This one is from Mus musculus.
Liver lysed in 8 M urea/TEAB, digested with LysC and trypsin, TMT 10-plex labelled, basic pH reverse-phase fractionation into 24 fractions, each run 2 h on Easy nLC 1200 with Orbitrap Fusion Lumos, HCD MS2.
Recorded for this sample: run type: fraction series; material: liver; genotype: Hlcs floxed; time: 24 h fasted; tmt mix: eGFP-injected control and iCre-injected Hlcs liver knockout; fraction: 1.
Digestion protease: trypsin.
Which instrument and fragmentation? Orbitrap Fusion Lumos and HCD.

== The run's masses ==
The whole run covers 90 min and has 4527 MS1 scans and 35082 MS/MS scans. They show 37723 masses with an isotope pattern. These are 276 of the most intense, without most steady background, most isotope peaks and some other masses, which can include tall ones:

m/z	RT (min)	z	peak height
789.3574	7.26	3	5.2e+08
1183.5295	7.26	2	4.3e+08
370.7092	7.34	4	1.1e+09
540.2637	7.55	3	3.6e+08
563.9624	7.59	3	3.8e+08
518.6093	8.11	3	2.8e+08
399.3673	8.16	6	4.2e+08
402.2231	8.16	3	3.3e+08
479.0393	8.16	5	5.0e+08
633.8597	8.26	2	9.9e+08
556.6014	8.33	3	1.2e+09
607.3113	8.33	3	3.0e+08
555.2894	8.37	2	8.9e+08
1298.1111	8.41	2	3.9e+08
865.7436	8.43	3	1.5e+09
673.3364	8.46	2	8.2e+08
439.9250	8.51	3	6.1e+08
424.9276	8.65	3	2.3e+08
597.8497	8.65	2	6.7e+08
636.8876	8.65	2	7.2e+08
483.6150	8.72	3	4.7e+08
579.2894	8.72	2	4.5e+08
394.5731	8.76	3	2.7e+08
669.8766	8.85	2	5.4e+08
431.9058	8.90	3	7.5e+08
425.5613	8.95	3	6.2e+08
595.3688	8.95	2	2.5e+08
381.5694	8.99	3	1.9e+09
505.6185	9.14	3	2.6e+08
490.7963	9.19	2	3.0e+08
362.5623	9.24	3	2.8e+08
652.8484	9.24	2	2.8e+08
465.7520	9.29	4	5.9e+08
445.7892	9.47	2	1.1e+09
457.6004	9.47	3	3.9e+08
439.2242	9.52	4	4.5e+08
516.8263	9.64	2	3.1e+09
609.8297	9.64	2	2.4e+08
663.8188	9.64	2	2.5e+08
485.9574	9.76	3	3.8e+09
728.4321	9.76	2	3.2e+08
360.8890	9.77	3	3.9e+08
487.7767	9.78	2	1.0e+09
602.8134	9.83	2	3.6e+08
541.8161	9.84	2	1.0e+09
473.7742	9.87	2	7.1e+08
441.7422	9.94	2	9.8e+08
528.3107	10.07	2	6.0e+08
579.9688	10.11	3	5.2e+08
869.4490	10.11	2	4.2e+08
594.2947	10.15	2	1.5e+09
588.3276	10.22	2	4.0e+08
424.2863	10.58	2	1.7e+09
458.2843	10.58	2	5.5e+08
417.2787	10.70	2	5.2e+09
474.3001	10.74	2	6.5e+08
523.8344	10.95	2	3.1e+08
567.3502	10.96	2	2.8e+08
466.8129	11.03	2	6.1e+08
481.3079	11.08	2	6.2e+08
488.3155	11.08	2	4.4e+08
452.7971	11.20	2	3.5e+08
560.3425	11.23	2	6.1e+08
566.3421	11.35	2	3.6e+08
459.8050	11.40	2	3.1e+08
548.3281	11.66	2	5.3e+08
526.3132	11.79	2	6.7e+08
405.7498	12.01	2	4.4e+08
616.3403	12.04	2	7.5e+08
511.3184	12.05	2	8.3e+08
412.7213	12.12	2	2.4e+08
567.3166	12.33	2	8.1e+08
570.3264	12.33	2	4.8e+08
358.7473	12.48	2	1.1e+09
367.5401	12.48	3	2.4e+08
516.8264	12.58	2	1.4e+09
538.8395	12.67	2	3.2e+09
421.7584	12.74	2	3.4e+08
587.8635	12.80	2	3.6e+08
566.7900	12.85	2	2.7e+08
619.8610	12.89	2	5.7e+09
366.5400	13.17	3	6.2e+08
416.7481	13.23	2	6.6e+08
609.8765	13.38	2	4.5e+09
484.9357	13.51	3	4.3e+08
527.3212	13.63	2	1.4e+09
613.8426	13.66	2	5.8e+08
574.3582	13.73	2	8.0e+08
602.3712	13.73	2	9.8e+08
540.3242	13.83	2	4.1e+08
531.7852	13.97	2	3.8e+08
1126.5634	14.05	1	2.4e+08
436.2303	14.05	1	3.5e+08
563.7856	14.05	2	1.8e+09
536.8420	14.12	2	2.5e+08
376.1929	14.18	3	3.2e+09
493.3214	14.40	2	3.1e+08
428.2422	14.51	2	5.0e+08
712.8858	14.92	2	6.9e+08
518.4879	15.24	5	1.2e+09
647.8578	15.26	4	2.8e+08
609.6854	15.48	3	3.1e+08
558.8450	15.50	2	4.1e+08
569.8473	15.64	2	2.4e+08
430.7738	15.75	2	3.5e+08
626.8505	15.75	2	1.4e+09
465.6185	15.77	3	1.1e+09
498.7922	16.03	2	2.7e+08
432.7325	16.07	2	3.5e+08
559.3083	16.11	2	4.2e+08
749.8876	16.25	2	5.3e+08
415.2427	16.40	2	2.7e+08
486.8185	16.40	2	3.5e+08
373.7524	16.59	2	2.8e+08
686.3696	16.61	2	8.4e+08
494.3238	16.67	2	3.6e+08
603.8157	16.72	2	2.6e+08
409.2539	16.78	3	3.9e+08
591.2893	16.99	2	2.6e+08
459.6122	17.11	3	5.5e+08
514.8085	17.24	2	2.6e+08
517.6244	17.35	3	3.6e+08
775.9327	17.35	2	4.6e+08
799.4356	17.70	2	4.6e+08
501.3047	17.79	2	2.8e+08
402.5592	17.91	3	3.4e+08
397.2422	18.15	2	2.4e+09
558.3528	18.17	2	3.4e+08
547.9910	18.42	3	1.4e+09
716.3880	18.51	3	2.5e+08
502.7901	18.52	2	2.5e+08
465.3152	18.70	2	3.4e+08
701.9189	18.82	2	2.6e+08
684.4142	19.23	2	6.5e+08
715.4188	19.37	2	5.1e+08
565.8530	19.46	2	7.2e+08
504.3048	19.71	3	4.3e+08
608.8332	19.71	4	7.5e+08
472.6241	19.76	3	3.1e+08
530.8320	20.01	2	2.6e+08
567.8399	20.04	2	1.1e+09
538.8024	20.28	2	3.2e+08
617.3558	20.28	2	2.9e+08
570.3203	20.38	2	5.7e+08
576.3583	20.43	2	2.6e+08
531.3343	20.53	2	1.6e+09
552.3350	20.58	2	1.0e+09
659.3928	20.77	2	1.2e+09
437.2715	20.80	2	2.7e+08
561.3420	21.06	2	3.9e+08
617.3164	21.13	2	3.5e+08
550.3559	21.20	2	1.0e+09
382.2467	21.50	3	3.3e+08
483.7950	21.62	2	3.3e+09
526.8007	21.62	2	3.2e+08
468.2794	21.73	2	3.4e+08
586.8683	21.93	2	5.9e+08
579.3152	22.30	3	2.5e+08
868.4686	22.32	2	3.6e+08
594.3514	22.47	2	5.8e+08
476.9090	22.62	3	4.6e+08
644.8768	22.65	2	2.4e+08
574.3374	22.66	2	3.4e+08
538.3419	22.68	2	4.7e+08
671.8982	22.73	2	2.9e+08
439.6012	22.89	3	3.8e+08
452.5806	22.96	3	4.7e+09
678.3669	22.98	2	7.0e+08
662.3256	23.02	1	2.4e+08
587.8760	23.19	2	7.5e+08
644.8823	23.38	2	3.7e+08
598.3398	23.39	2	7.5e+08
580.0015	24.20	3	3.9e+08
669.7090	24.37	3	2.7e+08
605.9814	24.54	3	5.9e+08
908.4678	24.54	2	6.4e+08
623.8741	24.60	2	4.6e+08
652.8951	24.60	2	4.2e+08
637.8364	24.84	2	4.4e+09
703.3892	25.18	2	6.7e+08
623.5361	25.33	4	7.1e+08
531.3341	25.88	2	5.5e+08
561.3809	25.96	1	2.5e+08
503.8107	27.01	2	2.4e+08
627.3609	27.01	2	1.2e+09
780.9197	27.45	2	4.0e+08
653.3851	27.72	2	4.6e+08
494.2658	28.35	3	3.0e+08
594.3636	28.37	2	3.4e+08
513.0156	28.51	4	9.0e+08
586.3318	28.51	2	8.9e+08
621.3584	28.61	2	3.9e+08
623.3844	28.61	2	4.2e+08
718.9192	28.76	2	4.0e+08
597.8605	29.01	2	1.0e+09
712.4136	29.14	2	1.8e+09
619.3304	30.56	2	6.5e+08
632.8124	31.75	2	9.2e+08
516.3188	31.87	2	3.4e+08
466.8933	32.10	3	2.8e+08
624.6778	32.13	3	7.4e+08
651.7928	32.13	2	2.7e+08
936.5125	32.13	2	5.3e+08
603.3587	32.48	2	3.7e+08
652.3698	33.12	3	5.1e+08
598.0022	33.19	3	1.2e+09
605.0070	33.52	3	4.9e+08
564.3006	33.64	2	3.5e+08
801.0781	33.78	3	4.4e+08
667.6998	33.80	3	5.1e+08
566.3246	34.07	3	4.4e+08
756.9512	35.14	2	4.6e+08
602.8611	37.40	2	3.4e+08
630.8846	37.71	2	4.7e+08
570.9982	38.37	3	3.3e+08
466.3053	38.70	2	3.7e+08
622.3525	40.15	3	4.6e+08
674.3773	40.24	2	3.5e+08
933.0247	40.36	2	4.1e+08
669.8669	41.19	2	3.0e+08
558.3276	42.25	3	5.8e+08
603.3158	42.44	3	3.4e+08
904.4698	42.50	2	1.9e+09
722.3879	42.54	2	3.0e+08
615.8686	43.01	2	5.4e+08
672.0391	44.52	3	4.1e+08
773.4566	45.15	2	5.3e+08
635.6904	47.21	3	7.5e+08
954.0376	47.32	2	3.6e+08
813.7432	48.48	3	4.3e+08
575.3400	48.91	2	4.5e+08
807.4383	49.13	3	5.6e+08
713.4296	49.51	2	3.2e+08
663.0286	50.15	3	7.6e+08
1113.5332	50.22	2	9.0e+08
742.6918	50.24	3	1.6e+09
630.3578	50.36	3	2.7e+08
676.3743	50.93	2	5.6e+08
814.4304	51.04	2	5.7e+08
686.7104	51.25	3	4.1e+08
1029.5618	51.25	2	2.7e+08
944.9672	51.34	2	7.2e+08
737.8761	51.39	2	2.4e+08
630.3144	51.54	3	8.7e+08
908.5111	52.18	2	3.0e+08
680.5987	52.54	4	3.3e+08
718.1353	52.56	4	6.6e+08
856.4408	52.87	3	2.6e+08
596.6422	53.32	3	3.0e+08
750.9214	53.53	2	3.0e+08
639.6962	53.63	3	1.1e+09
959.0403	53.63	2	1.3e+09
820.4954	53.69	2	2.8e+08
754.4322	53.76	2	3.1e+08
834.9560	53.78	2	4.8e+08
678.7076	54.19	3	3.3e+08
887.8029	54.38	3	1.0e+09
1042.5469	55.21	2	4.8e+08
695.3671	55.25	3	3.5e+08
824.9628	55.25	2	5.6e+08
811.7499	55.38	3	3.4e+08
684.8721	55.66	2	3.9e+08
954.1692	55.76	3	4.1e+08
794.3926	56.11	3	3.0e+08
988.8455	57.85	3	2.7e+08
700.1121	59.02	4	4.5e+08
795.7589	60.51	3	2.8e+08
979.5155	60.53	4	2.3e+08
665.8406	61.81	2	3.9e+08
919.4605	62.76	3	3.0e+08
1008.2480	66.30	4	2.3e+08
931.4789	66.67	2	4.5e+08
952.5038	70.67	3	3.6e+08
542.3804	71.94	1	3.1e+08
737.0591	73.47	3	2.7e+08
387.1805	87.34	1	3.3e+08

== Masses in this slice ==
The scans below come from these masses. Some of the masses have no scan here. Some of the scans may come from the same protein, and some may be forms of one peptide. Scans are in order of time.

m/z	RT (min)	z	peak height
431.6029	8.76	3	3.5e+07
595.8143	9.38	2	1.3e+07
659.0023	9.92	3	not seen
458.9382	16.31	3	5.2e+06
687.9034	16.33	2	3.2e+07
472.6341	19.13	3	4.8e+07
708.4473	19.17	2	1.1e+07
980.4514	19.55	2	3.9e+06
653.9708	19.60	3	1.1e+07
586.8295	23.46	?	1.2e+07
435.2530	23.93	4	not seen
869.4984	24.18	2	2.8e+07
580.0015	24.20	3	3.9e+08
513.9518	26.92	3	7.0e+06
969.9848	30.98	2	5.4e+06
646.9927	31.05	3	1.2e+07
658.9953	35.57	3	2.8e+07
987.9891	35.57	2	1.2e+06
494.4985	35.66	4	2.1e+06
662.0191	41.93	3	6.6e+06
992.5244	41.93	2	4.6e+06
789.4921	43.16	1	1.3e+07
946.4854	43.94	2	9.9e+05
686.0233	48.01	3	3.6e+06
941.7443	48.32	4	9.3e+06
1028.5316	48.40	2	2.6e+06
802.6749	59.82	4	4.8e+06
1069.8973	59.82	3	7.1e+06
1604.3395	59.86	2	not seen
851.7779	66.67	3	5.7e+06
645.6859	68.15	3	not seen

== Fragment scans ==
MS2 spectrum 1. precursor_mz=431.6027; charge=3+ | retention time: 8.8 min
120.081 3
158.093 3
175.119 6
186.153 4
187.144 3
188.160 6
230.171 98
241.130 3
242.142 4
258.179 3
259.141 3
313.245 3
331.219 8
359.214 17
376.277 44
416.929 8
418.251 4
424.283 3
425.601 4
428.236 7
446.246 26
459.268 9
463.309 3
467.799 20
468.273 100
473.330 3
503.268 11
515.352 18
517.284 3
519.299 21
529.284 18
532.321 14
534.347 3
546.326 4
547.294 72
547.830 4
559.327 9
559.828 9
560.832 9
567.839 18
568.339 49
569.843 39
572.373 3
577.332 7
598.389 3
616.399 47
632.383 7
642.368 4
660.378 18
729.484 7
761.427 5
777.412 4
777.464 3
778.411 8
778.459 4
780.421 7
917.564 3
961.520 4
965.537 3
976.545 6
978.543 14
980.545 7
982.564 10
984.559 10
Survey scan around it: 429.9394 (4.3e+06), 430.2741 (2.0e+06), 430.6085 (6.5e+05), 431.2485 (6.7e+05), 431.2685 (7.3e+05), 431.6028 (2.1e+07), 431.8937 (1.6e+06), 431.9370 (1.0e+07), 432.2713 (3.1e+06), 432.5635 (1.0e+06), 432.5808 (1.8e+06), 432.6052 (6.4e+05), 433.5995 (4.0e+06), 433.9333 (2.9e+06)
Peak annotations: whole tag 230.171, y2-NH3^2 258.179, a1 331.219, b1 359.214, y1 376.277, a2 418.251, y5^2 424.283, p-H2O^3 425.601, b2-H2O 428.236, b2 446.246, b6^2 459.268, y6^2 467.799, y2-NH3 515.352, a3 519.299, b3-H2O 529.284, b3 547.294, y3-NH3 616.399, a4 632.383, b4-H2O 642.368, b4 660.378, y4-NH3 729.484, b5 761.427, y6-NH3 917.564
Top candidate: [TMT6plex]-ESTITRK[TMT6plex]
Confidence in the match: 99%
Source protein: Fatty acid-binding protein 5 (Fabp5, Q05816)

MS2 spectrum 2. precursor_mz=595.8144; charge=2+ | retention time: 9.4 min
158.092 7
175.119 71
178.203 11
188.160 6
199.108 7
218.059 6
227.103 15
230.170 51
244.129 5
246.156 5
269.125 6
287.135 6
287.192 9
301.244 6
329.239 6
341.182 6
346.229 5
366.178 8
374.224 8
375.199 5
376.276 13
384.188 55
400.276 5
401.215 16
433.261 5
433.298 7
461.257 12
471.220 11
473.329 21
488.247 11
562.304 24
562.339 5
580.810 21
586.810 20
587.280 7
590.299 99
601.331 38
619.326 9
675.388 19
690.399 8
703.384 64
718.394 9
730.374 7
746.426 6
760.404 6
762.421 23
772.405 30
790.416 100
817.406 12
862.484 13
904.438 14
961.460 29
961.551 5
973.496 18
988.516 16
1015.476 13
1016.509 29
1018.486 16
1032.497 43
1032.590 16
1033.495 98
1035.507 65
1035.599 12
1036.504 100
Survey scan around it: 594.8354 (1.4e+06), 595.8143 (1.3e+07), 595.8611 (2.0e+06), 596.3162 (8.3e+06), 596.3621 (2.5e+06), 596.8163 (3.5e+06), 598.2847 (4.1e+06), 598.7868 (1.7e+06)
Peak annotations: y1-NH3 158.092, y1 175.119, internal PE-CO 199.108, internal PE 227.103, whole tag 230.170, y2-NH3 287.135, b1 287.192, a2 346.229, b2 374.224, y3-NH3 384.188, y3 401.215, a3 433.261, b3 461.257, y4-NH3 471.220, y4 488.247, a4 562.304, p-H2O^2 586.810, b4 590.299, y5 601.331, a5 675.388, b5 703.384, y6 730.374, a6 762.421, b6-H2O 772.405, b6 790.416, y7 817.406, y8 904.438, a8 988.516, b8 1016.509
Top candidate: [TMT6plex]-GSSELSPER
Confidence in the match: 99%
Source protein: Hydroxyproline dehydrogenase (Prodh2, Q8VCZ9)

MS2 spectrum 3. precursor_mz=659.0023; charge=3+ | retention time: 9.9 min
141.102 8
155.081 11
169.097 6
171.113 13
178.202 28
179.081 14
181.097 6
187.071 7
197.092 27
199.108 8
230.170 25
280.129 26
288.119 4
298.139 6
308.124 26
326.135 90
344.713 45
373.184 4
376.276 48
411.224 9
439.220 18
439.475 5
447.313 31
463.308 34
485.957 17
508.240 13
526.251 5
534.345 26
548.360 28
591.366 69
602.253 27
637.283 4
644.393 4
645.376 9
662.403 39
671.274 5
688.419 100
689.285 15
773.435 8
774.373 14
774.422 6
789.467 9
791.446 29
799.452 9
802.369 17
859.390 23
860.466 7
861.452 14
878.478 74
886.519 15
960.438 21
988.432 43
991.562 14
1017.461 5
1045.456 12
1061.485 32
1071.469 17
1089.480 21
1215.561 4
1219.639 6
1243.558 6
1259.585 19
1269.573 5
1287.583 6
Peak annotations: internal PG 155.081, internal IG 171.113, internal TP-H2O 181.097, internal GE 187.071, internal TP 199.108, whole tag 230.170, internal GET 288.119, y5^2 344.713, b3 373.184, y1 376.276, y2 463.308, y3 534.345, y4 591.366, b6 602.253, b7-H2O 671.274, y5 688.419, b7 689.285, a8 774.373, y6 789.467, b8 802.369, b9 859.390, y7 886.519, a10 960.438, b10 988.432, a11 1061.485, b11-H2O 1071.469, b11 1089.480, a13 1259.585, b13-H2O 1269.573, b13 1287.583
Top candidate: TDRGGDSIGETPTPGASK[TMT6plex]
Confidence in the match: 99%
Source protein: Splicing factor 3B subunit 1 (Sf3b1, Q99NB9)

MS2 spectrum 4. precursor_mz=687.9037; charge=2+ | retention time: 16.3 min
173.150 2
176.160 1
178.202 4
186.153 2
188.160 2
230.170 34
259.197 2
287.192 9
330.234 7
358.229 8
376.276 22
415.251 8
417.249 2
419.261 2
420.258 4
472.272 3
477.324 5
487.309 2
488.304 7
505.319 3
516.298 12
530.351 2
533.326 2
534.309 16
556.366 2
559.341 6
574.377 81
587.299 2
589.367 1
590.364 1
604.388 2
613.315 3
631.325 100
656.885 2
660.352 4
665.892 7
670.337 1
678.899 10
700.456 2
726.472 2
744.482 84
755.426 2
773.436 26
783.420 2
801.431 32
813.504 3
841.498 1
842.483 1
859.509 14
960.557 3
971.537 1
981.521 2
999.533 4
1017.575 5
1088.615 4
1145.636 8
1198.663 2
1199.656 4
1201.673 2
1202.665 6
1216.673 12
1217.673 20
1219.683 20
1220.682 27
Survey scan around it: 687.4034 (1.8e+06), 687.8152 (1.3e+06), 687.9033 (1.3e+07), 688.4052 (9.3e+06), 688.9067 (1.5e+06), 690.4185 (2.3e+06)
Peak annotations: whole tag 230.170, a1 259.197, b1 287.192, a2 330.234, b2 358.229, y1 376.276, b3 415.251, y7-NH3^2 472.272, y2 477.324, a4 488.304, b4 516.298, y3-H2O 556.366, y3 574.377, b5-H2O 613.315, b5 631.325, b6-H2O 670.337, p-H2O^2 678.899, y5-H2O 726.472, y5 744.482, a7 773.436, b7-H2O 783.420, b7 801.431, y6-H2O 841.498, y6-NH3 842.483, y6 859.509, y7 960.557, a9 971.537, b9-H2O 981.521, b9 999.533, y8 1017.575, y9 1088.615
Top candidate: [TMT6plex]-GAGTN[Deamidated]GLPTK[TMT6plex]
Confidence in the match: 99%
Source protein: UPF0729 protein C18orf32 homolog (Q91WE4)

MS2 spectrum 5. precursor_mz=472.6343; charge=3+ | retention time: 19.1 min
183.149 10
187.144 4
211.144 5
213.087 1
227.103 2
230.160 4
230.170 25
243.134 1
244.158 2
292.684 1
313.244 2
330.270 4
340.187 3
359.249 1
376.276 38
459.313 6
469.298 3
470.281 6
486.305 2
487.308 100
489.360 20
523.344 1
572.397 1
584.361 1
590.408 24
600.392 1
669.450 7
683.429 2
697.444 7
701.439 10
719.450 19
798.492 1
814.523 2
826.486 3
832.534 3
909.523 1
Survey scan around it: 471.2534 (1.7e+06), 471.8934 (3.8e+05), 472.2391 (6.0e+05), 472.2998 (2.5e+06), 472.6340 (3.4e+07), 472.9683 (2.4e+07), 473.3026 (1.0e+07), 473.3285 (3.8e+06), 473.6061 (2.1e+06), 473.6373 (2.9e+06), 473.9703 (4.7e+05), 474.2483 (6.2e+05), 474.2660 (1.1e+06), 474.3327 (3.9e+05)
Peak annotations: internal PL-CO 183.149, internal PL 211.144, internal EP 227.103, whole tag 230.170, internal LE 243.134, b2^2 244.158, b3^2 292.684, a1 330.270, internal EPL 340.187, y1-NH3 359.249, y1 376.276, a2 459.313, b2-H2O 469.298, b2-NH3 470.281, b2 487.308, y2 489.360, y3-H2O 572.397, b3 584.361, y3 590.408, a4 669.450, b4 697.444, y4-H2O 701.439, y4 719.450, a5 798.492, y5-H2O 814.523, b5 826.486, y5 832.534, b6-H2O 909.523
Top candidate: [TMT6plex]-KEPLETLK[TMT6plex]
Confidence in the match: 55%
Lower-ranked matches: K[TMT6plex]EPLETLK[TMT6plex] [35%]
These differ only in where the modification sits.
Source protein: Mitochondrial amidoxime-reducing component 1 (Mtarc1, Q9CW42) (or a close relative)

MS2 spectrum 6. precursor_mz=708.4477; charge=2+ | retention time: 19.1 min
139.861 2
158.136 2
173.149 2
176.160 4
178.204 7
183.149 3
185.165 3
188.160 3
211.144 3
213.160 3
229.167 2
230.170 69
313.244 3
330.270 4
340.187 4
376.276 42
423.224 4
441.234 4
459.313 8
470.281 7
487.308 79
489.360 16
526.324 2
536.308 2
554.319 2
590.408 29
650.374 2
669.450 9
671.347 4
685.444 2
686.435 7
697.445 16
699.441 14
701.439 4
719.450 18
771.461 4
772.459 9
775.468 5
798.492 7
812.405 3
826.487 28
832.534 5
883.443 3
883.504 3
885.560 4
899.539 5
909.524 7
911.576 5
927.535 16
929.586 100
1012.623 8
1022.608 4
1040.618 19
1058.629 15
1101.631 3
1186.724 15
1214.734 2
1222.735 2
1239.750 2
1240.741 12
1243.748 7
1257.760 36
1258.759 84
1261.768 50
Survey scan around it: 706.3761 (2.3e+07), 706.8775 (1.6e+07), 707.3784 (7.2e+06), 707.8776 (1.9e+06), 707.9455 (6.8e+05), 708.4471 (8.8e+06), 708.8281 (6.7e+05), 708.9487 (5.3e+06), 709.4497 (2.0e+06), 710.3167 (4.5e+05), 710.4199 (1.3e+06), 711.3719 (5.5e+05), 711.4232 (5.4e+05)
Peak annotations: internal PL-CO 183.149, internal PL 211.144, whole tag 230.170, a1 330.270, internal EPL 340.187, y1 376.276, internal PLET 441.234, a2 459.313, b2-NH3 470.281, b2 487.308, y2 489.360, internal PLETL 554.319, y3 590.408, a4 669.450, b4 697.445, p-H2O^2 699.441, y4-H2O 701.439, y4 719.450, a5 798.492, b5 826.487, y5 832.534, a6 899.539, b6-H2O 909.524, y6-H2O 911.576, b6 927.535, y6 929.586, a7 1012.623, b7-H2O 1022.608, b7 1040.618, y7 1058.629
Top candidate: [TMT6plex]-KEPLETLK[TMT6plex]
Confidence in the match: 60%
Lower-ranked matches: K[TMT6plex]EPLETLK[TMT6plex] [40%]
These differ only in where the modification sits.
Source protein: Mitochondrial amidoxime-reducing component 1 (Mtarc1, Q9CW42) (or a close relative)

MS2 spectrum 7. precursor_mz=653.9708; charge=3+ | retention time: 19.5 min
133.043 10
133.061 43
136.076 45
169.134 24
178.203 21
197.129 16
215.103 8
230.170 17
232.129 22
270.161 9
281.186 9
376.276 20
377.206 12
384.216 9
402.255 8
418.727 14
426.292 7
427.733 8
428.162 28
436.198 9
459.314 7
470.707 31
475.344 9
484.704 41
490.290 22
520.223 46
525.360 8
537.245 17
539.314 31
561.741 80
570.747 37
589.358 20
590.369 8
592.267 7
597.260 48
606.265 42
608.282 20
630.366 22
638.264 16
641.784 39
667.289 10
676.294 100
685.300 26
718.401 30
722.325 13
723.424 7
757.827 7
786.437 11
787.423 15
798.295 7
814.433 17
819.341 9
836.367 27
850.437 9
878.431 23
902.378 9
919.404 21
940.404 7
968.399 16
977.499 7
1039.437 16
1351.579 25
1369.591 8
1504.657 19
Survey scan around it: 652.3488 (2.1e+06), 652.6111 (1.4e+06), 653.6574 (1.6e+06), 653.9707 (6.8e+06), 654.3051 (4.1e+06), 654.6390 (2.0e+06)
Peak annotations: immonium C(cam) 133.043, whole tag 230.170, b1 377.206, b2-CH4SO 426.292, y3 436.198, b2 490.290, y4-NH3 520.223, b3-CH4SO 525.360, y4 537.245, b3 589.358, y5 608.282, b4 718.401, y6 722.325, b5-CH4SO 814.433, y7-NH3 819.341, y7 836.367, a5 850.437, b5 878.431, y8-CH4SO 919.404, b6 977.499
Top candidate: [TMT6plex]-M[Oxidation]IVEC[Carbamidomethyl]VM[Oxidation]NNATC[Carbamidomethyl]TR
Confidence in the match: 99%
Source protein: Fatty acid-binding protein 5 (Fabp5, Q05816)

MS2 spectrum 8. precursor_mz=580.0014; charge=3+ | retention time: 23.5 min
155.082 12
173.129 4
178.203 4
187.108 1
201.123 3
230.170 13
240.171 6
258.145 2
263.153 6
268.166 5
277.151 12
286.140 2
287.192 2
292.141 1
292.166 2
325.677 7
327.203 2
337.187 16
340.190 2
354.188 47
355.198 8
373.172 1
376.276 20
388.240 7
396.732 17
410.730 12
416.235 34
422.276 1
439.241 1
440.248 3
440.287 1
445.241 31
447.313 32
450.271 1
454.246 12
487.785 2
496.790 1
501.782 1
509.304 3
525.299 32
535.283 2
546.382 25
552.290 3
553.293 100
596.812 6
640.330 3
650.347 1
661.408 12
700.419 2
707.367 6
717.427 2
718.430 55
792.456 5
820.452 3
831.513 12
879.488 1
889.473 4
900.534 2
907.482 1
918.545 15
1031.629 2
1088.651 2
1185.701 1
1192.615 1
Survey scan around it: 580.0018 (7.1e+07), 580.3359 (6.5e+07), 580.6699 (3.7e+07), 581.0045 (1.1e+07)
Peak annotations: internal PG 155.082, internal LS-CO 173.129, internal LS 201.123, whole tag 230.170, internal GLS 258.145, internal PGL 268.166, b3^2 277.151, internal IGD 286.140, b1 287.192, internal HPG 292.141, b4^2 325.677, b5^2 354.188, internal PGLS 355.198, internal SIGD 373.172, y1 376.276, a2 388.240, b6^2 410.730, b2 416.235, b7-H2O^2 445.241, y2 447.313, b7^2 454.246, b8-H2O^2 501.782, a3 525.299, b3-H2O 535.283, y3 546.382, b3 553.293, b10^2 596.812, b4 650.347, y4 661.408, y5-H2O 700.419, b5 707.367, y5 718.430, a6 792.456, b6 820.452, y6 831.513, a7 879.488, b7-H2O 889.473, y7-H2O 900.534, b7 907.482, y7 918.545, y8 1031.629, y9 1088.651, y10 1185.701, b10 1192.615
Top candidate: [TMT6plex]-GEHPGLSIGDVAK[TMT6plex]
Confidence in the match: 99%
Source protein: High mobility group protein B1 (Hmgb1, P63158)

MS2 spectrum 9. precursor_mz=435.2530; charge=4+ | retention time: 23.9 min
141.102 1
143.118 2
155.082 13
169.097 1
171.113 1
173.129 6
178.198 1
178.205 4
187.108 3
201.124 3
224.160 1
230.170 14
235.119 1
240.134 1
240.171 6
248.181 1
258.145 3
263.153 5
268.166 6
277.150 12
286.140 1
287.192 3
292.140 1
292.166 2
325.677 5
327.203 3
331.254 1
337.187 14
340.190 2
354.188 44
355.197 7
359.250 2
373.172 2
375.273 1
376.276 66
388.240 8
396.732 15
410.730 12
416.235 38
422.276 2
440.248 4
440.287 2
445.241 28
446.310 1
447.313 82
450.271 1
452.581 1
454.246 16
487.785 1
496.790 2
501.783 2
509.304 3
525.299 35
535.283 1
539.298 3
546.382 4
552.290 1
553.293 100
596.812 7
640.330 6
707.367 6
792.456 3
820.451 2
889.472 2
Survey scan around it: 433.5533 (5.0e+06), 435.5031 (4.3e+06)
The same neutral mass as scan 8, in a different charge state and at about the same time. Recurring here: scan 8's b5^2, b6, b6^2, b7^2, b10^2, y1, y2 and y3.
Peak annotations: internal GL-CO 143.118, internal PG 155.082, internal GL 171.113, internal LS-CO 173.129, internal LS 201.124, y2^2 224.160, whole tag 230.170, internal HP 235.119, internal GLS-H2O 240.134, internal GLS 258.145, internal PGL 268.166, b3^2 277.150, internal IGD 286.140, b1 287.192, internal HPG 292.140, b4^2 325.677, b5^2 354.188, internal PGLS 355.197, y1-NH3 359.250, internal SIGD 373.172, y1 376.276, a2 388.240, b6^2 410.730, b2 416.235, b7-H2O^2 445.241, y2 447.313, b7^2 454.246, b8-H2O^2 501.783, a3 525.299, b3-H2O 535.283, b9^2 539.298, y3 546.382, b3 553.293, b10^2 596.812, b5 707.367, a6 792.456, b6 820.451, b7-H2O 889.472
Top candidate: [TMT6plex]-GEHPGLSIGDVAK[TMT6plex]
Confidence in the match: 99%
Source protein: High mobility group protein B1 (Hmgb1, P63158)

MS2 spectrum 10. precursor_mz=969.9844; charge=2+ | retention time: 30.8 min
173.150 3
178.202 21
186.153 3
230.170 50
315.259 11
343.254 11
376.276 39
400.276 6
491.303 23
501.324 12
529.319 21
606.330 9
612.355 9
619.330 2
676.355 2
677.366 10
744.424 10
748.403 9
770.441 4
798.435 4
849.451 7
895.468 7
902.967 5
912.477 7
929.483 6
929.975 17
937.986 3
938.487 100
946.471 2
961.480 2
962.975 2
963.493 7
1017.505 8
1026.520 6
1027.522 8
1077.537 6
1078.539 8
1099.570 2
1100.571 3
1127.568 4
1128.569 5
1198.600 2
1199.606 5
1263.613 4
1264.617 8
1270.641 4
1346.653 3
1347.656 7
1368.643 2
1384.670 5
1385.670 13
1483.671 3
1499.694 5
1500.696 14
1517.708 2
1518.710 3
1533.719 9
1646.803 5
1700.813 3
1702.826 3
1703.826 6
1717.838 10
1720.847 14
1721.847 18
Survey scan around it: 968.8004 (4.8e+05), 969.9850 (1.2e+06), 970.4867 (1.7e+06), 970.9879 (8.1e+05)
Peak annotations: whole tag 230.170, a1 315.259, b1 343.254, y1 376.276, b2 400.276, y2 491.303, a3 501.324, b3 529.319, y3 606.330, b4-CH4SO 612.355, b4 676.355, y4 677.366, y5 748.403, b5-CH4SO 798.435, y6 849.451, b6-CH4SO 912.477, p-CH4SO^2 937.986, y7-NH3 946.471, p-NH3^2 961.480, y7 963.493, b7-CH4SO 1026.520, y8 1077.537, y8 M+1 1078.539, b8-CH4SO 1127.568, b9-CH4SO 1198.600, y9 1263.613, y10-CH4SO 1346.653, b11-CH4SO 1384.670, b12-CH4SO 1499.694
Top candidate: [TMT6plex]-LGEM[Oxidation]WNNTAADDK[TMT6plex]
Confidence in the match: 99%
Source protein: High mobility group protein B1 (Hmgb1, P63158)

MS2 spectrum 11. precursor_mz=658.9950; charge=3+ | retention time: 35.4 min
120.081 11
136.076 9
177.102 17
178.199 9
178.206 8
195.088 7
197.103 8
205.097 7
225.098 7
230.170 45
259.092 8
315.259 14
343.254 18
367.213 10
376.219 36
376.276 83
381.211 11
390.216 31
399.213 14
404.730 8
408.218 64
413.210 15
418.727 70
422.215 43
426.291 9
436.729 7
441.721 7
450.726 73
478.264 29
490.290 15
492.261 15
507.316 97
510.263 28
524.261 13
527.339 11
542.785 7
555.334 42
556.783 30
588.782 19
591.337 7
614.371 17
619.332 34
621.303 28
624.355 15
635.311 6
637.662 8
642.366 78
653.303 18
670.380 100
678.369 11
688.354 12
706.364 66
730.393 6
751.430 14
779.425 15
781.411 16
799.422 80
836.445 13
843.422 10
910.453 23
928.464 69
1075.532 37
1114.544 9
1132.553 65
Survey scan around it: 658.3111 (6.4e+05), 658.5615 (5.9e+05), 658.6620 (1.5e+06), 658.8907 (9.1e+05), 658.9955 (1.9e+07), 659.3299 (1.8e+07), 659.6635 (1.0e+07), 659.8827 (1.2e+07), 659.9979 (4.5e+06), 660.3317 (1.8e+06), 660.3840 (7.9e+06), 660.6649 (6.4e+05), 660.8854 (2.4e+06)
Peak annotations: immonium F 120.081, immonium Y 136.076, internal GF-CO 177.102, internal HG 195.088, internal SH-CO 197.103, internal GF 205.097, internal SH 225.098, whole tag 230.170, internal EE 259.092, a1 315.259, b1 343.254, y1 376.276, b5-H2O^2 413.210, b5^2 422.215, b2-CH4SO 426.291, b6-H2O^2 441.721, b6^2 450.726, b2 490.290, y2 507.316, b7^2 524.261, b3-CH4SO 555.334, b8^2 588.782, a3 591.337, b3 619.332, y8^2 635.311, p-CH4SO^3 637.662, b4-CH4SO 642.366, b9^2 653.303, y3 670.380, a4 678.369, b4-H2O 688.354, b4 706.364, b5-CH4SO 779.425, y4-H2O 781.411, y4 799.422, b6-CH4SO 836.445, b5 843.422, y5-H2O 910.453, y5 928.464, y6 1075.532, y7-H2O 1114.544, y7 1132.553
Top candidate: [TMT6plex]-LM[Oxidation]ESHGFEEYMK[TMT6plex]
Confidence in the match: 99%
Source protein: Fatty acid-binding protein 5 (Fabp5, Q05816)

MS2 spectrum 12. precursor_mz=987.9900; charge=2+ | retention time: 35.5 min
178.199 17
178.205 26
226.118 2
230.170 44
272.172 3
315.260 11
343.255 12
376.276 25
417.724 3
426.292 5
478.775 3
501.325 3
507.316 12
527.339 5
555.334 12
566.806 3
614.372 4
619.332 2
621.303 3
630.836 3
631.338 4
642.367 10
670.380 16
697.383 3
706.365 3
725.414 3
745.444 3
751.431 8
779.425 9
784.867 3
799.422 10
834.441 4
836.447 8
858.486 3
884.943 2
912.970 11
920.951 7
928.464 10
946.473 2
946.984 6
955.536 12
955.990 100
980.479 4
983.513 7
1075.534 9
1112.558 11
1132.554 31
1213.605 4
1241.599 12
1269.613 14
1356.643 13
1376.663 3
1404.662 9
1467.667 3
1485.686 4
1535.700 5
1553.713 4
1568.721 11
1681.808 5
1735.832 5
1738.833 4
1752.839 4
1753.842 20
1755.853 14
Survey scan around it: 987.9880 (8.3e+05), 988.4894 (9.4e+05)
Same neutral mass as scan 11, at another charge and at about the same time. Shared peaks include that scan's b4, y1, y2, y3, y4, y5, y6 and y7.
Peak annotations: whole tag 230.170, a1 315.260, b1 343.255, y1 376.276, b2-CH4SO 426.292, y2 507.316, b3-CH4SO 555.334, b3 619.332, b4-CH4SO 642.367, y3 670.380, b4 706.365, b5-CH4SO 779.425, y4 799.422, b6-CH4SO 836.447, y5 928.464, p-CH4SO^2 955.990, b7-CH4SO 983.513, y6 1075.534, b8-CH4SO 1112.558, y7 1132.554, b9-CH4SO 1241.599, y8 1269.613, y9 1356.643, b10-CH4SO 1404.662, y10-H2O 1467.667, y10 1485.686, b11-CH4SO 1535.700, y11-CH4SO 1568.721
Top candidate: [TMT6plex]-LM[Oxidation]ESHGFEEYMK[TMT6plex]
Confidence in the match: 99%
Source protein: Fatty acid-binding protein 5 (Fabp5, Q05816)

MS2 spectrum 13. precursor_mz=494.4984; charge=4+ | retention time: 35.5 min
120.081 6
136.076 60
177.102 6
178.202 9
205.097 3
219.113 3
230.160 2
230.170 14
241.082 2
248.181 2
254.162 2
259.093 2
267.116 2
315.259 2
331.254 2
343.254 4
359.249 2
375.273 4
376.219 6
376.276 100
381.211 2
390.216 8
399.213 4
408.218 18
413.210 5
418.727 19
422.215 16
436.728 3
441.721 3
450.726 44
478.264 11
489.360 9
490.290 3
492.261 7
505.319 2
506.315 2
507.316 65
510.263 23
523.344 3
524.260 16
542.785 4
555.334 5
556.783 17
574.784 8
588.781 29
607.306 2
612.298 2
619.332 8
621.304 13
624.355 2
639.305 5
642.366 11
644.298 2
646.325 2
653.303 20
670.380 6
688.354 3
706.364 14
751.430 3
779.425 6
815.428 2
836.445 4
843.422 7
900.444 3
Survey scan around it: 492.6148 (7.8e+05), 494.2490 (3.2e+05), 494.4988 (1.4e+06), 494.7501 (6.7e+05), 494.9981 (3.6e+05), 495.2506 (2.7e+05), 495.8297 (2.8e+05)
The same neutral mass as scan 12, at another charge and at about the same time. Recurring here: that scan's b1, b3, b4, y1, y2 and y3.
Peak annotations: immonium F 120.081, immonium Y 136.076, internal GF-CO 177.102, internal GF 205.097, whole tag 230.170, internal EE-H2O 241.082, y2^2 254.162, internal EE 259.093, a1 315.259, b1 343.254, y1-NH3 359.249, y1 376.276, b5-H2O^2 413.210, b5^2 422.215, b6-H2O^2 441.721, b6^2 450.726, b2 490.290, y2 507.316, b7^2 524.260, b3-CH4SO 555.334, b8^2 588.781, b3 619.332, b4-CH4SO 642.366, b9-H2O^2 644.298, b9^2 653.303, y3 670.380, b4-H2O 688.354, b4 706.364, b5-CH4SO 779.425, a5 815.428, b6-CH4SO 836.445, b5 843.422, b6 900.444
Top candidate: [TMT6plex]-LM[Oxidation]ESHGFEEYMK[TMT6plex]
Confidence in the match: 99%
Source protein: Fatty acid-binding protein 5 (Fabp5, Q05816)

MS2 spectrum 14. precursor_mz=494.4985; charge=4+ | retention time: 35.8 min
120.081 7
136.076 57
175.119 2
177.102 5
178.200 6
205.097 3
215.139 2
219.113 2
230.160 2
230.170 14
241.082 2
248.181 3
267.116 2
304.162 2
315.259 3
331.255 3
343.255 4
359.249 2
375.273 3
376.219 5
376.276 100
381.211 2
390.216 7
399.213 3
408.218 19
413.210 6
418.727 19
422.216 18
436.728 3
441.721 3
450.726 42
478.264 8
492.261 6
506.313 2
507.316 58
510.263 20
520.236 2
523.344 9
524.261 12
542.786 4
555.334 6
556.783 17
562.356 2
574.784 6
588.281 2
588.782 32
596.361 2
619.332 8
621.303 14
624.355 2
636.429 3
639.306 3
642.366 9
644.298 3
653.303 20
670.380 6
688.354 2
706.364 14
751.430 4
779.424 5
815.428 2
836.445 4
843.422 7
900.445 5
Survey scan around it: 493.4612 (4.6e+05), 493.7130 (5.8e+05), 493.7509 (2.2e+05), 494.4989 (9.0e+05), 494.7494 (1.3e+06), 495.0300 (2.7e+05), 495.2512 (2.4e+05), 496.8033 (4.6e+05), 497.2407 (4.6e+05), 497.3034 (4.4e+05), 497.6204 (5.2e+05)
The same precursor as scan 13 and at about the same time. The peaks in common include that scan's b6, b6^2, b7^2, b8^2, b9^2, y1, y2 and y3.
Peak annotations: immonium F 120.081, immonium Y 136.076, internal GF-CO 177.102, internal GF 205.097, whole tag 230.170, a1 315.259, b1 343.255, y1-NH3 359.249, y1 376.276, b5-H2O^2 413.210, b5^2 422.216, b6-H2O^2 441.721, b6^2 450.726, y2 507.316, b7^2 524.261, b3-CH4SO 555.334, b8^2 588.782, b3 619.332, b4-CH4SO 642.366, b9-H2O^2 644.298, b9^2 653.303, y3 670.380, b4-H2O 688.354, b4 706.364, b5-CH4SO 779.424, a5 815.428, b6-CH4SO 836.445, b5 843.422, b6 900.445
Top candidate: [TMT6plex]-LM[Oxidation]ESHGFEEYMK[TMT6plex]
Confidence in the match: 99%
Source protein: Fatty acid-binding protein 5 (Fabp5, Q05816)

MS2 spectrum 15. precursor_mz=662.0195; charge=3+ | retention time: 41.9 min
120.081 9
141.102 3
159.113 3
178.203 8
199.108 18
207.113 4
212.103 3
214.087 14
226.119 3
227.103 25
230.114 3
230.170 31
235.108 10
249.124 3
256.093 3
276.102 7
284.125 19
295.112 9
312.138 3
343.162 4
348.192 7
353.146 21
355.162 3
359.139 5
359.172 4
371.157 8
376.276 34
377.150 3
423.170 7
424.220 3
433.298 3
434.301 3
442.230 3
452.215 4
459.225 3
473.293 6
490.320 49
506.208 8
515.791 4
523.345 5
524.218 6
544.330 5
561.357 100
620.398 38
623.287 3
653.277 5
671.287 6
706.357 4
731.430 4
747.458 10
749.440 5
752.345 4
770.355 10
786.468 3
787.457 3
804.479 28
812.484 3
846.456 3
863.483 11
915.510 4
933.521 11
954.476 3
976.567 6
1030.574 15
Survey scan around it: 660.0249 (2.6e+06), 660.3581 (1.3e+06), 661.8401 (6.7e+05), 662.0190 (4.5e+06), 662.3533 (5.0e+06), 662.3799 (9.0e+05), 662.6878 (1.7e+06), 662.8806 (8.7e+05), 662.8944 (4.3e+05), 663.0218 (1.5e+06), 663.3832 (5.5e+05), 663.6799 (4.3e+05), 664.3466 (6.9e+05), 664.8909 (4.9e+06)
Peak annotations: immonium F 120.081, internal PE-CO 199.108, internal QT-H2O 212.103, internal PE 227.103, internal QT 230.114, whole tag 230.170, internal TF 249.124, internal M[Oxidation]Q 276.102, internal PEG 284.125, b2 295.112, internal TFV 348.192, internal APEG 355.162, internal M[Oxidation]QT-H2O 359.139, b3-CH4SO 359.172, internal PEGS 371.157, y1 376.276, internal M[Oxidation]QT 377.150, b3 423.170, y2-NH3 473.293, y2 490.320, b4-H2O 506.208, y8^2 515.791, b4 524.218, y3-NH3 544.330, y3 561.357, b5-H2O 653.277, b5 671.287, b6-CH4SO 706.357, y5 747.458, b6-H2O 752.345, b6 770.355, y6-H2O 786.468, y6-NH3 787.457, y6 804.479, y7-H2O 915.510, y7 933.521, b8 954.476, y8 1030.574
Top candidate: FM[Oxidation]QTFVLAPEGSVANK[TMT6plex]
Confidence in the match: 99%
Source protein: Ras GTPase-activating protein-binding protein 1 (G3bp1, P97855)

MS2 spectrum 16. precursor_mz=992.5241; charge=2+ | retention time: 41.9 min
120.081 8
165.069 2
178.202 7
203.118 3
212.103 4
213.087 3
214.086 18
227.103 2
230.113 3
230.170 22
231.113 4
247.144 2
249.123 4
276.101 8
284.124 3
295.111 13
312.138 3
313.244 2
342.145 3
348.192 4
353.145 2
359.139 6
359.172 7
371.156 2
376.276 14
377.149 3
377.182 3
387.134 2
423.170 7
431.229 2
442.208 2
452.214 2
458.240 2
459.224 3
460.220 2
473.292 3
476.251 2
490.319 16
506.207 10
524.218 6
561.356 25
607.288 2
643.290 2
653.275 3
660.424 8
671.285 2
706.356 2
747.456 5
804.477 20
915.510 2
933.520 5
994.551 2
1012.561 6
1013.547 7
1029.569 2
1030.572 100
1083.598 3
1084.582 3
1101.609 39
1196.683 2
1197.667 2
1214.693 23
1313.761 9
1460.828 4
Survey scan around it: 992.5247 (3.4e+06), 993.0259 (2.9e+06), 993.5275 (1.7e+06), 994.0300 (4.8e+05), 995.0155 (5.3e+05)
Same neutral mass as scan 15, in a different charge state and at about the same time. Shared peaks include that scan's b5, y1, y2, y3, y5, y6, y7 and y8.
Peak annotations: immonium F 120.081, internal QT-H2O 212.103, internal PE 227.103, internal QT 230.113, whole tag 230.170, b2-CH4SO 231.113, internal FV 247.144, internal TF 249.123, internal M[Oxidation]Q 276.101, internal PEG 284.124, b2 295.111, internal TFV 348.192, internal M[Oxidation]QT-H2O 359.139, b3-CH4SO 359.172, internal PEGS 371.156, y1 376.276, internal M[Oxidation]QT 377.149, internal QTF 377.182, b3 423.170, b4-CH4SO 460.220, y2-NH3 473.292, internal QTFV 476.251, y2 490.319, b4-H2O 506.207, b4 524.218, y3 561.356, b5-CH4SO 607.288, a5 643.290, b5-H2O 653.275, y4 660.424, b5 671.285, b6-CH4SO 706.356, y5 747.456, y6 804.477, y7-H2O 915.510, y7 933.520, y8-H2O 1012.561, y8-NH3 1013.547, y8 1030.572, y9-H2O 1083.598, y9-NH3 1084.582, y9 1101.609, y10-H2O 1196.683, y10-NH3 1197.667, y10 1214.693, y11 1313.761, y12 1460.828
Top candidate: FM[Oxidation]QTFVLAPEGSVANK[TMT6plex]
Confidence in the match: 99%
Source protein: Ras GTPase-activating protein-binding protein 1 (G3bp1, P97855)

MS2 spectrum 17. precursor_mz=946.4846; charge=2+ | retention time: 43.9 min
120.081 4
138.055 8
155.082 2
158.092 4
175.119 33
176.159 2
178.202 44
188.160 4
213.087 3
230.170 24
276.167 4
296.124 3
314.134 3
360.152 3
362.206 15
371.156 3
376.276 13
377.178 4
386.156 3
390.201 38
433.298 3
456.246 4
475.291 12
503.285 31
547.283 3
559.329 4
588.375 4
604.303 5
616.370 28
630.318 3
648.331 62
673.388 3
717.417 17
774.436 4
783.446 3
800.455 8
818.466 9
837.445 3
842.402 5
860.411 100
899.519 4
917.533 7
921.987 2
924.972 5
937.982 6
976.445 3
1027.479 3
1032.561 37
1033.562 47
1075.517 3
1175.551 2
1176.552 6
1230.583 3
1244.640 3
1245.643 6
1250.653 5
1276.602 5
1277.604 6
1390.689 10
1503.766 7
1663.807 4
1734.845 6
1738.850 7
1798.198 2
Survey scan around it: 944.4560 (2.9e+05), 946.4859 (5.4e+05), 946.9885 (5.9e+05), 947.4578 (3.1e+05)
Peak annotations: y1-NH3 158.092, y1 175.119, internal DP 213.087, whole tag 230.170, internal PDT-H2O 296.124, internal PDT 314.134, y3-NH3 360.152, a1 362.206, internal PDTG 371.156, y3 377.178, b1 390.201, a2 475.291, b2 503.285, y5 547.283, a3 588.375, b3 616.370, y6-H2O 630.318, y6 648.331, b4 717.417, b5-H2O 800.455, b5 818.466, y8-H2O 842.402, y8 860.411, b6-H2O 899.519, b6 917.533, b7 1032.561, b7 M+1 1033.562, y11 1175.551, b9 1244.640, y12 1276.602, y12 M+1 1277.604
Top candidate: [TMT6plex]-C[Carbamidomethyl]LLTTVDPDTGISDR
Confidence in the match: 99%
Source protein: Mitochondrial amidoxime-reducing component 1 (Mtarc1, Q9CW42)

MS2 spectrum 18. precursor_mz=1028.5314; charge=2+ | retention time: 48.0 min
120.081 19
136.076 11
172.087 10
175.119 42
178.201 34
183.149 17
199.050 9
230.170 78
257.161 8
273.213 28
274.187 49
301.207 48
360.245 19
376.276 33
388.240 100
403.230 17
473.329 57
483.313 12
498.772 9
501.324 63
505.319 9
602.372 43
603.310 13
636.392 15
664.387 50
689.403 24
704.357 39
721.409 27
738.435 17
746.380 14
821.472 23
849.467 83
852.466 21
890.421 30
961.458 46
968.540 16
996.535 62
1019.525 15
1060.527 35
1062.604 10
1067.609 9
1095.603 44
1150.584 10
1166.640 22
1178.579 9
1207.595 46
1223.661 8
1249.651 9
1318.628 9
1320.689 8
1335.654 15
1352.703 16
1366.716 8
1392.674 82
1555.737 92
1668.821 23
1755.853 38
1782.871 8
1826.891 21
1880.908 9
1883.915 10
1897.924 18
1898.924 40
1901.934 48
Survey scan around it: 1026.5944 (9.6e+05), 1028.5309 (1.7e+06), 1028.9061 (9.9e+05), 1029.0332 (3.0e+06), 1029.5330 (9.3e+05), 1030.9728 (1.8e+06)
Peak annotations: immonium F 120.081, immonium Y 136.076, y1 175.119, whole tag 230.170, y2-NH3 257.161, a1 273.213, y2 274.187, b1 301.207, a2 360.245, b2 388.240, y3 403.230, a3 473.329, b3-H2O 483.313, b3 501.324, y5 603.310, a4 636.392, b4 664.387, y6 704.357, b5 721.409, a6 821.472, b6 849.467, y8 890.421, y9 961.458, a7 968.540, b7 996.535, p-H2O^2 1019.525, y10 1060.527, a8 1067.609, b8 1095.603, b9 1166.640, y11 1207.595, b10 1223.661, y12-NH3 1318.628, y12 1335.654, b11 1352.703, y13 1392.674, y14 1555.737, y15 1668.821, y16 1755.853, b15 1782.871
Top candidate: [TMT6plex]-ASIYGQFVAGETAEEVR
Confidence in the match: 99%
Source protein: Hydroxyproline dehydrogenase (Prodh2, Q8VCZ9)

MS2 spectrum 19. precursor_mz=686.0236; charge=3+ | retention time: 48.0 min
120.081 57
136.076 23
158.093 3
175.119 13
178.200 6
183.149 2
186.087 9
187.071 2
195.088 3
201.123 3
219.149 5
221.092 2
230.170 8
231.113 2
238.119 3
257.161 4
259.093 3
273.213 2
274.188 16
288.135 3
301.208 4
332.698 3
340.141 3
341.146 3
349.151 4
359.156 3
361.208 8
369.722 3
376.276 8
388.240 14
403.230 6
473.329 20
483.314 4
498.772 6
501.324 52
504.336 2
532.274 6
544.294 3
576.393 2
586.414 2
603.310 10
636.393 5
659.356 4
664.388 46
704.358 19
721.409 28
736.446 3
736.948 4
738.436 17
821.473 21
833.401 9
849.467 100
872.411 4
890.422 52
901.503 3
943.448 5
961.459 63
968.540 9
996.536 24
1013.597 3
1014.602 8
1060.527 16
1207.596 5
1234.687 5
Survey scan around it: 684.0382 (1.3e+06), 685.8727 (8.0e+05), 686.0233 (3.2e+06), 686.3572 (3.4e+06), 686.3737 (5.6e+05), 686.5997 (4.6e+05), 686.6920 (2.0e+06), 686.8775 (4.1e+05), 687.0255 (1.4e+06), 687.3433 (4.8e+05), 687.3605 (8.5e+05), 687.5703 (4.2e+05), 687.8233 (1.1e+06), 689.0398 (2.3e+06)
The same neutral mass as scan 18, in a different charge state and at about the same time. The peaks in common include that scan's y2, y3, y5, y6, y8, y9, y10 and y11.
Peak annotations: immonium F 120.081, immonium Y 136.076, y1-NH3 158.093, y1 175.119, internal GQ 186.087, internal GE 187.071, internal SI 201.123, internal YG 221.092, whole tag 230.170, y2-NH3 257.161, internal EE 259.093, a1 273.213, y2 274.188, b1 301.208, internal YGQ 349.151, internal AGET 359.156, b2 388.240, y3 403.230, a3 473.329, b3-H2O 483.314, b3 501.324, y4 532.274, y5 603.310, a4 636.393, b4 664.388, y6 704.358, b5 721.409, a6 821.473, y7 833.401, b6 849.467, y8-H2O 872.411, y8 890.422, y9-H2O 943.448, y9 961.459, a7 968.540, b7 996.536, y10 1060.527, y11 1207.596
Top candidate: [TMT6plex]-ASIYGQFVAGETAEEVR
Confidence in the match: 99%
Source protein: Hydroxyproline dehydrogenase (Prodh2, Q8VCZ9)

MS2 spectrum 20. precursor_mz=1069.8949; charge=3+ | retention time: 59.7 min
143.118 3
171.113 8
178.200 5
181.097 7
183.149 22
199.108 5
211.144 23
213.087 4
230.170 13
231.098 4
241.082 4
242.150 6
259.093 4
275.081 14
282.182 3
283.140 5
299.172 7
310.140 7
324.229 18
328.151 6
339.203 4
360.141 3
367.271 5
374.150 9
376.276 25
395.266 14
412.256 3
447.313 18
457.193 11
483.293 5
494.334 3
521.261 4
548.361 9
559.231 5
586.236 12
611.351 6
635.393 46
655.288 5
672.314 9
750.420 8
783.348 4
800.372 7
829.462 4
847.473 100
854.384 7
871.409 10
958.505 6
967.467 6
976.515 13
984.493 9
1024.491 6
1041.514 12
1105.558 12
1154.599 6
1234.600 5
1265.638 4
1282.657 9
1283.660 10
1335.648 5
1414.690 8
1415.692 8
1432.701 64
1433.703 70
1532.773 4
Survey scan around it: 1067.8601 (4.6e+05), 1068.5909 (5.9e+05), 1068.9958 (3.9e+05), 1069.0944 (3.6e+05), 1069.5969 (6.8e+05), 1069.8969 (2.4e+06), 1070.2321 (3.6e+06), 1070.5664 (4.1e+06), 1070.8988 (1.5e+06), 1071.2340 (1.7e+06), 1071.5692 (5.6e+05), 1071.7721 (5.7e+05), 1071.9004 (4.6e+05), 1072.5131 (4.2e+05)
Peak annotations: internal LG-CO 143.118, internal LG 171.113, internal PT-H2O 181.097, internal PL-CO 183.149, internal PT 199.108, internal PL 211.144, internal PD 213.087, whole tag 230.170, internal TE 231.098, internal EE-H2O 241.082, internal QL 242.150, internal EE 259.093, b2 275.081, internal GQL 299.172, internal PTE-H2O 310.140, internal PLL 324.229, internal PTE 328.151, internal LQP 339.203, internal TEE 360.141, b3 374.150, y1 376.276, internal PLLA 395.266, internal LGLQ 412.256, y2 447.313, internal PTEE 457.193, internal PLLAV 494.334, y3 548.361, b5 559.231, internal PTEEE 586.236, y4 635.393, b6-NH3 655.288, b6 672.314, y5 750.420, b7-NH3 783.348, b7 800.372, y6-H2O 829.462, y6 847.473, b8-NH3 854.384, b8 871.409, y7-H2O 958.505, b9-NH3 967.467, y7 976.515, b9 984.493, b10-NH3 1024.491, b10 1041.514, y8 1105.558, b11 1154.599, y9 1234.600, b12-NH3 1265.638, b12 1282.657, b12 M+1 1283.660, y10 1335.648, y11-H2O 1414.690, y11-H2O M+1 1415.692, y11 1432.701, y11 M+1 1433.703
Top candidate: NC[Carbamidomethyl]VGQLQALGLQPLLAVPTEEEPDSTAK[TMT6plex]
Confidence in the match: 99%
Source protein: Hydroxyproline dehydrogenase (Prodh2, Q8VCZ9)

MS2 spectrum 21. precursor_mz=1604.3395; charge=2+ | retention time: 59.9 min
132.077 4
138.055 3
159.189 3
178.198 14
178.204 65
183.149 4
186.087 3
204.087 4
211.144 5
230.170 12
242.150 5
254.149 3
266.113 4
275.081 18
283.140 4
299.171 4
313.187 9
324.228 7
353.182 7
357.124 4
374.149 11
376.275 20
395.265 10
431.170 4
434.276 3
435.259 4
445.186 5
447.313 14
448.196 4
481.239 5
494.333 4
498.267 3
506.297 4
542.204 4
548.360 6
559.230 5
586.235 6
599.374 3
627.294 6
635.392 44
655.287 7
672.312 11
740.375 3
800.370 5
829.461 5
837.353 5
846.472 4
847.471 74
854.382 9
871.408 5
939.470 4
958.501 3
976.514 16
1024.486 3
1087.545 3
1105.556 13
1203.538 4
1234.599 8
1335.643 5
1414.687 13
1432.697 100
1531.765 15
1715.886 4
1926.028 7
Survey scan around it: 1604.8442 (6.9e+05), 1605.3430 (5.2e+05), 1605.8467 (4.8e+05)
Same neutral mass as scan 20, at another charge and at about the same time. Shared peaks include scan 20's y3, y4, y6, y7, y8, y9, y10 and y11.
Peak annotations: internal PL-CO 183.149, internal GQ 186.087, internal PL 211.144, whole tag 230.170, internal QL 242.150, b2 275.081, internal GQL 299.171, internal LQA 313.187, internal PLL 324.228, b3-NH3 357.124, b3 374.149, y1 376.275, internal PLLA 395.265, b4 431.170, internal C[Carbamidomethyl]VGQ 445.186, y2 447.313, internal PLLAV 494.333, b5-NH3 542.204, y3 548.360, b5 559.230, internal PTEEE 586.235, y4 635.392, b6-NH3 655.287, b6 672.312, b7 800.370, y6-H2O 829.461, y6 847.471, b8-NH3 854.382, b8 871.408, y7-H2O 958.501, y7 976.514, b10-NH3 1024.486, y8-H2O 1087.545, y8 1105.556, y9 1234.599, y10 1335.643, y11-H2O 1414.687, y11 1432.697, y12 1531.765, y14 1715.886, y16 1926.028
Top candidate: NC[Carbamidomethyl]VGQLQALGLQPLLAVPTEEEPDSTAK[TMT6plex]
Confidence in the match: 99%
Source protein: Hydroxyproline dehydrogenase (Prodh2, Q8VCZ9)

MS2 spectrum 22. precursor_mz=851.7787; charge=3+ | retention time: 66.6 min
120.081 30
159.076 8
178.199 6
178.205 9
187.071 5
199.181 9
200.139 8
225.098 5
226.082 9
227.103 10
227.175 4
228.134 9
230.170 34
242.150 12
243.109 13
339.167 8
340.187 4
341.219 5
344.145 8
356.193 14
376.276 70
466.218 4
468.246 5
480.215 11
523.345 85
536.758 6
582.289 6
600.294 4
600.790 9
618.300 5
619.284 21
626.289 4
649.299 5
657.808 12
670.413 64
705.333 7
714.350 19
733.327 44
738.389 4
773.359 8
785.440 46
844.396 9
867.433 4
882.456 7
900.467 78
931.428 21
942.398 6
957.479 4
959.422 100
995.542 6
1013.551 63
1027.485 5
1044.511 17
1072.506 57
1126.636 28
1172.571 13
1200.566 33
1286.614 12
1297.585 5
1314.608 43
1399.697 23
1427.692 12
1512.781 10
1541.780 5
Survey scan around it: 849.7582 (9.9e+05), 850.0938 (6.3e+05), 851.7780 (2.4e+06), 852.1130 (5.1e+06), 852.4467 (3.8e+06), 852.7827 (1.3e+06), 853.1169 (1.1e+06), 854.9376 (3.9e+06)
Peak annotations: immonium F 120.081, a2 159.076, b2 187.071, internal LL-CO 199.181, internal NL-CO 200.139, internal PE 227.103, internal LL 227.175, internal NL 228.134, whole tag 230.170, internal LQ 242.150, internal QN 243.109, internal PEL 340.187, internal NLL 341.219, internal LDD 344.145, internal LQN 356.193, y1 376.276, internal PELQ 468.246, b8^2 480.215, y2 523.345, b9^2 536.758, internal PELQN 582.289, b10^2 600.790, b5 619.284, b11-NH3^2 649.299, b11^2 657.808, y3 670.413, a6 705.333, b12^2 714.350, b6 733.327, y4 785.440, y5-H2O 882.456, y5 900.467, a8 931.428, b8-NH3 942.398, b8 959.422, y6-H2O 995.542, y6 1013.551, a9 1044.511, b9 1072.506, y7 1126.636, a10 1172.571, b10 1200.566, a11 1286.614, b11-NH3 1297.585, b11 1314.608, a12 1399.697, b12 1427.692
Top candidate: DAFERNPELQNLLLDDFFK[TMT6plex]
Confidence in the match: 99%
Source protein: 6-phosphogluconate dehydrogenase, decarboxylating (Pgd, Q9DCD0)

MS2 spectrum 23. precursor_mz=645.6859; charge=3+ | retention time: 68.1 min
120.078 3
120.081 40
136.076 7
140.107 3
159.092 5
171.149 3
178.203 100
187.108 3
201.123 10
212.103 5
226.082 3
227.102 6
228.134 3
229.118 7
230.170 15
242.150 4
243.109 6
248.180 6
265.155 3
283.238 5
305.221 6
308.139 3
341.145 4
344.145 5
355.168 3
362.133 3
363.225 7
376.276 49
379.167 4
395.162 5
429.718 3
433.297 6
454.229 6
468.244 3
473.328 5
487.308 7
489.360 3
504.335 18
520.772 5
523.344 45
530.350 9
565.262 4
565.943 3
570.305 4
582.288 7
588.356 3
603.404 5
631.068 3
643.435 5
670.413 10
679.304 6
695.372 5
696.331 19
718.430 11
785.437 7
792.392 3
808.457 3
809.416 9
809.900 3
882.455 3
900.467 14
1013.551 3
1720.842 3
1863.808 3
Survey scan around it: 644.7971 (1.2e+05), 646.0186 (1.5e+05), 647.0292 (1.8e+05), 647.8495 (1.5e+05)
Relative to scan 22, the neutral mass is about 618.28 Da lighter. The peaks in common include that scan's y1, y2, y3, y4, y5 and y6. Moved by the same mass: that scan's b8 to 341.145 (b3 here), b9 to 454.229 (b4 here), b10 to 582.288 (b5 here), b11 to 696.331 (b6 here), b12 to 809.416 (b7 here).
Peak annotations: immonium F 120.081, internal LD-CO 201.123, b2 212.103, internal PE 227.102, internal NL 228.134, internal LD 229.118, whole tag 230.170, internal LQ 242.150, internal QN 243.109, b3 341.145, internal LDD 344.145, y1 376.276, b4 454.229, internal PELQ 468.244, y2 523.344, b5-NH3 565.262, b5 582.288, y3 670.413, b6-NH3 679.304, internal PELQNL 695.372, b6 696.331, y4 785.437, b7-NH3 792.392, b7 809.416, y5-H2O 882.455, y5 900.467, y6 1013.551
Top candidate: NPELQNLLLDDFFK[TMT6plex]
Confidence in the match: 99%
Source protein: 6-phosphogluconate dehydrogenase, decarboxylating (Pgd, Q9DCD0)

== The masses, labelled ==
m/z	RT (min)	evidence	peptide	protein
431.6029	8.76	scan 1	[TMT6plex]-ESTITRK[TMT6plex]	Fabp5
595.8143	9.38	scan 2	[TMT6plex]-GSSELSPER	Prodh2
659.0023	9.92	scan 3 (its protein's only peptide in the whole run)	TDRGGDSIGETPTPGASK[TMT6plex]	Sf3b1 (rests on one peptide)
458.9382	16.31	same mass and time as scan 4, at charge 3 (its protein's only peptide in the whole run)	[TMT6plex]-GAGTN[Deamidated]GLPTK[TMT6plex]	UPF0729 protein C18orf32 homolog (Q91WE4) (rests on one peptide)
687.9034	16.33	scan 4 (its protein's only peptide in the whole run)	[TMT6plex]-GAGTN[Deamidated]GLPTK[TMT6plex]	UPF0729 protein C18orf32 homolog (Q91WE4) (rests on one peptide)
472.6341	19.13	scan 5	[TMT6plex]-KEPLETLK[TMT6plex] (site uncertain)	Mtarc1 (or a close relative)
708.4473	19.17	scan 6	[TMT6plex]-KEPLETLK[TMT6plex] (site uncertain)	Mtarc1 (or a close relative)
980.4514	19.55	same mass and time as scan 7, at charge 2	[TMT6plex]-M[Oxidation]IVEC[Carbamidomethyl]VM[Oxidation]NNATC[Carbamidomethyl]TR	Fabp5
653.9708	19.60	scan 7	[TMT6plex]-M[Oxidation]IVEC[Carbamidomethyl]VM[Oxidation]NNATC[Carbamidomethyl]TR	Fabp5
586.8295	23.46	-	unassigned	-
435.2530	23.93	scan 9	[TMT6plex]-GEHPGLSIGDVAK[TMT6plex]	Hmgb1
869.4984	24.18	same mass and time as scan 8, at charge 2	[TMT6plex]-GEHPGLSIGDVAK[TMT6plex]	Hmgb1
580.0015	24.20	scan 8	[TMT6plex]-GEHPGLSIGDVAK[TMT6plex]	Hmgb1
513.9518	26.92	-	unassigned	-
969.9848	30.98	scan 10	[TMT6plex]-LGEM[Oxidation]WNNTAADDK[TMT6plex]	Hmgb1
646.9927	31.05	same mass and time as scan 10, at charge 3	[TMT6plex]-LGEM[Oxidation]WNNTAADDK[TMT6plex]	Hmgb1
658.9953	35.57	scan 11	[TMT6plex]-LM[Oxidation]ESHGFEEYMK[TMT6plex]	Fabp5
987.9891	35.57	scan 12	[TMT6plex]-LM[Oxidation]ESHGFEEYMK[TMT6plex]	Fabp5
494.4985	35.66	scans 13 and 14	[TMT6plex]-LM[Oxidation]ESHGFEEYMK[TMT6plex]	Fabp5
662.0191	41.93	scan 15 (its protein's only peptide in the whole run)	FM[Oxidation]QTFVLAPEGSVANK[TMT6plex]	G3bp1 (rests on one peptide)
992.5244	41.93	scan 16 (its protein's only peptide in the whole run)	FM[Oxidation]QTFVLAPEGSVANK[TMT6plex]	G3bp1 (rests on one peptide)
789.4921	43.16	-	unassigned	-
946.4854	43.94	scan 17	[TMT6plex]-C[Carbamidomethyl]LLTTVDPDTGISDR	Mtarc1
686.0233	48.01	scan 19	[TMT6plex]-ASIYGQFVAGETAEEVR	Prodh2
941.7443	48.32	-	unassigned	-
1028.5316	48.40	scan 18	[TMT6plex]-ASIYGQFVAGETAEEVR	Prodh2
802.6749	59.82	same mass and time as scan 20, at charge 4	NC[Carbamidomethyl]VGQLQALGLQPLLAVPTEEEPDSTAK[TMT6plex]	Prodh2
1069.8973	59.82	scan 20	NC[Carbamidomethyl]VGQLQALGLQPLLAVPTEEEPDSTAK[TMT6plex]	Prodh2
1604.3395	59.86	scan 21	NC[Carbamidomethyl]VGQLQALGLQPLLAVPTEEEPDSTAK[TMT6plex]	Prodh2
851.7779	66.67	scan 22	DAFERNPELQNLLLDDFFK[TMT6plex]	Pgd
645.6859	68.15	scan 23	NPELQNLLLDDFFK[TMT6plex]	Pgd

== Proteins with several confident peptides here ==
- Scans 1, 7, 11, 12, 13 and 14: 3 peptides of Fatty acid-binding protein 5 (Fabp5, Q05816). These scans cover residues 13-24, 104-110 and 116-129 of its 135 residues.
- Scans 2, 18, 19, 20 and 21: 3 peptides of Hydroxyproline dehydrogenase (Prodh2, Q8VCZ9). These scans cover residues 78-122 and 182-190 of its 456 residues.
- Scans 5, 6 and 17: 2 peptides of Mitochondrial amidoxime-reducing component 1 (Mtarc1, Q9CW42). These scans cover residues 276-298 of its 340 residues. 1 of the peptides could also come from a close relative.
- Scans 8, 9 and 10: 2 peptides of High mobility group protein B1 (Hmgb1, P63158). These scans cover residues 115-127 and 129-141 of its 215 residues.
- Scans 22 and 23: 2 peptides of 6-phosphogluconate dehydrogenase, decarboxylating (Pgd, Q9DCD0). These scans cover residues 378-396 of its 483 residues.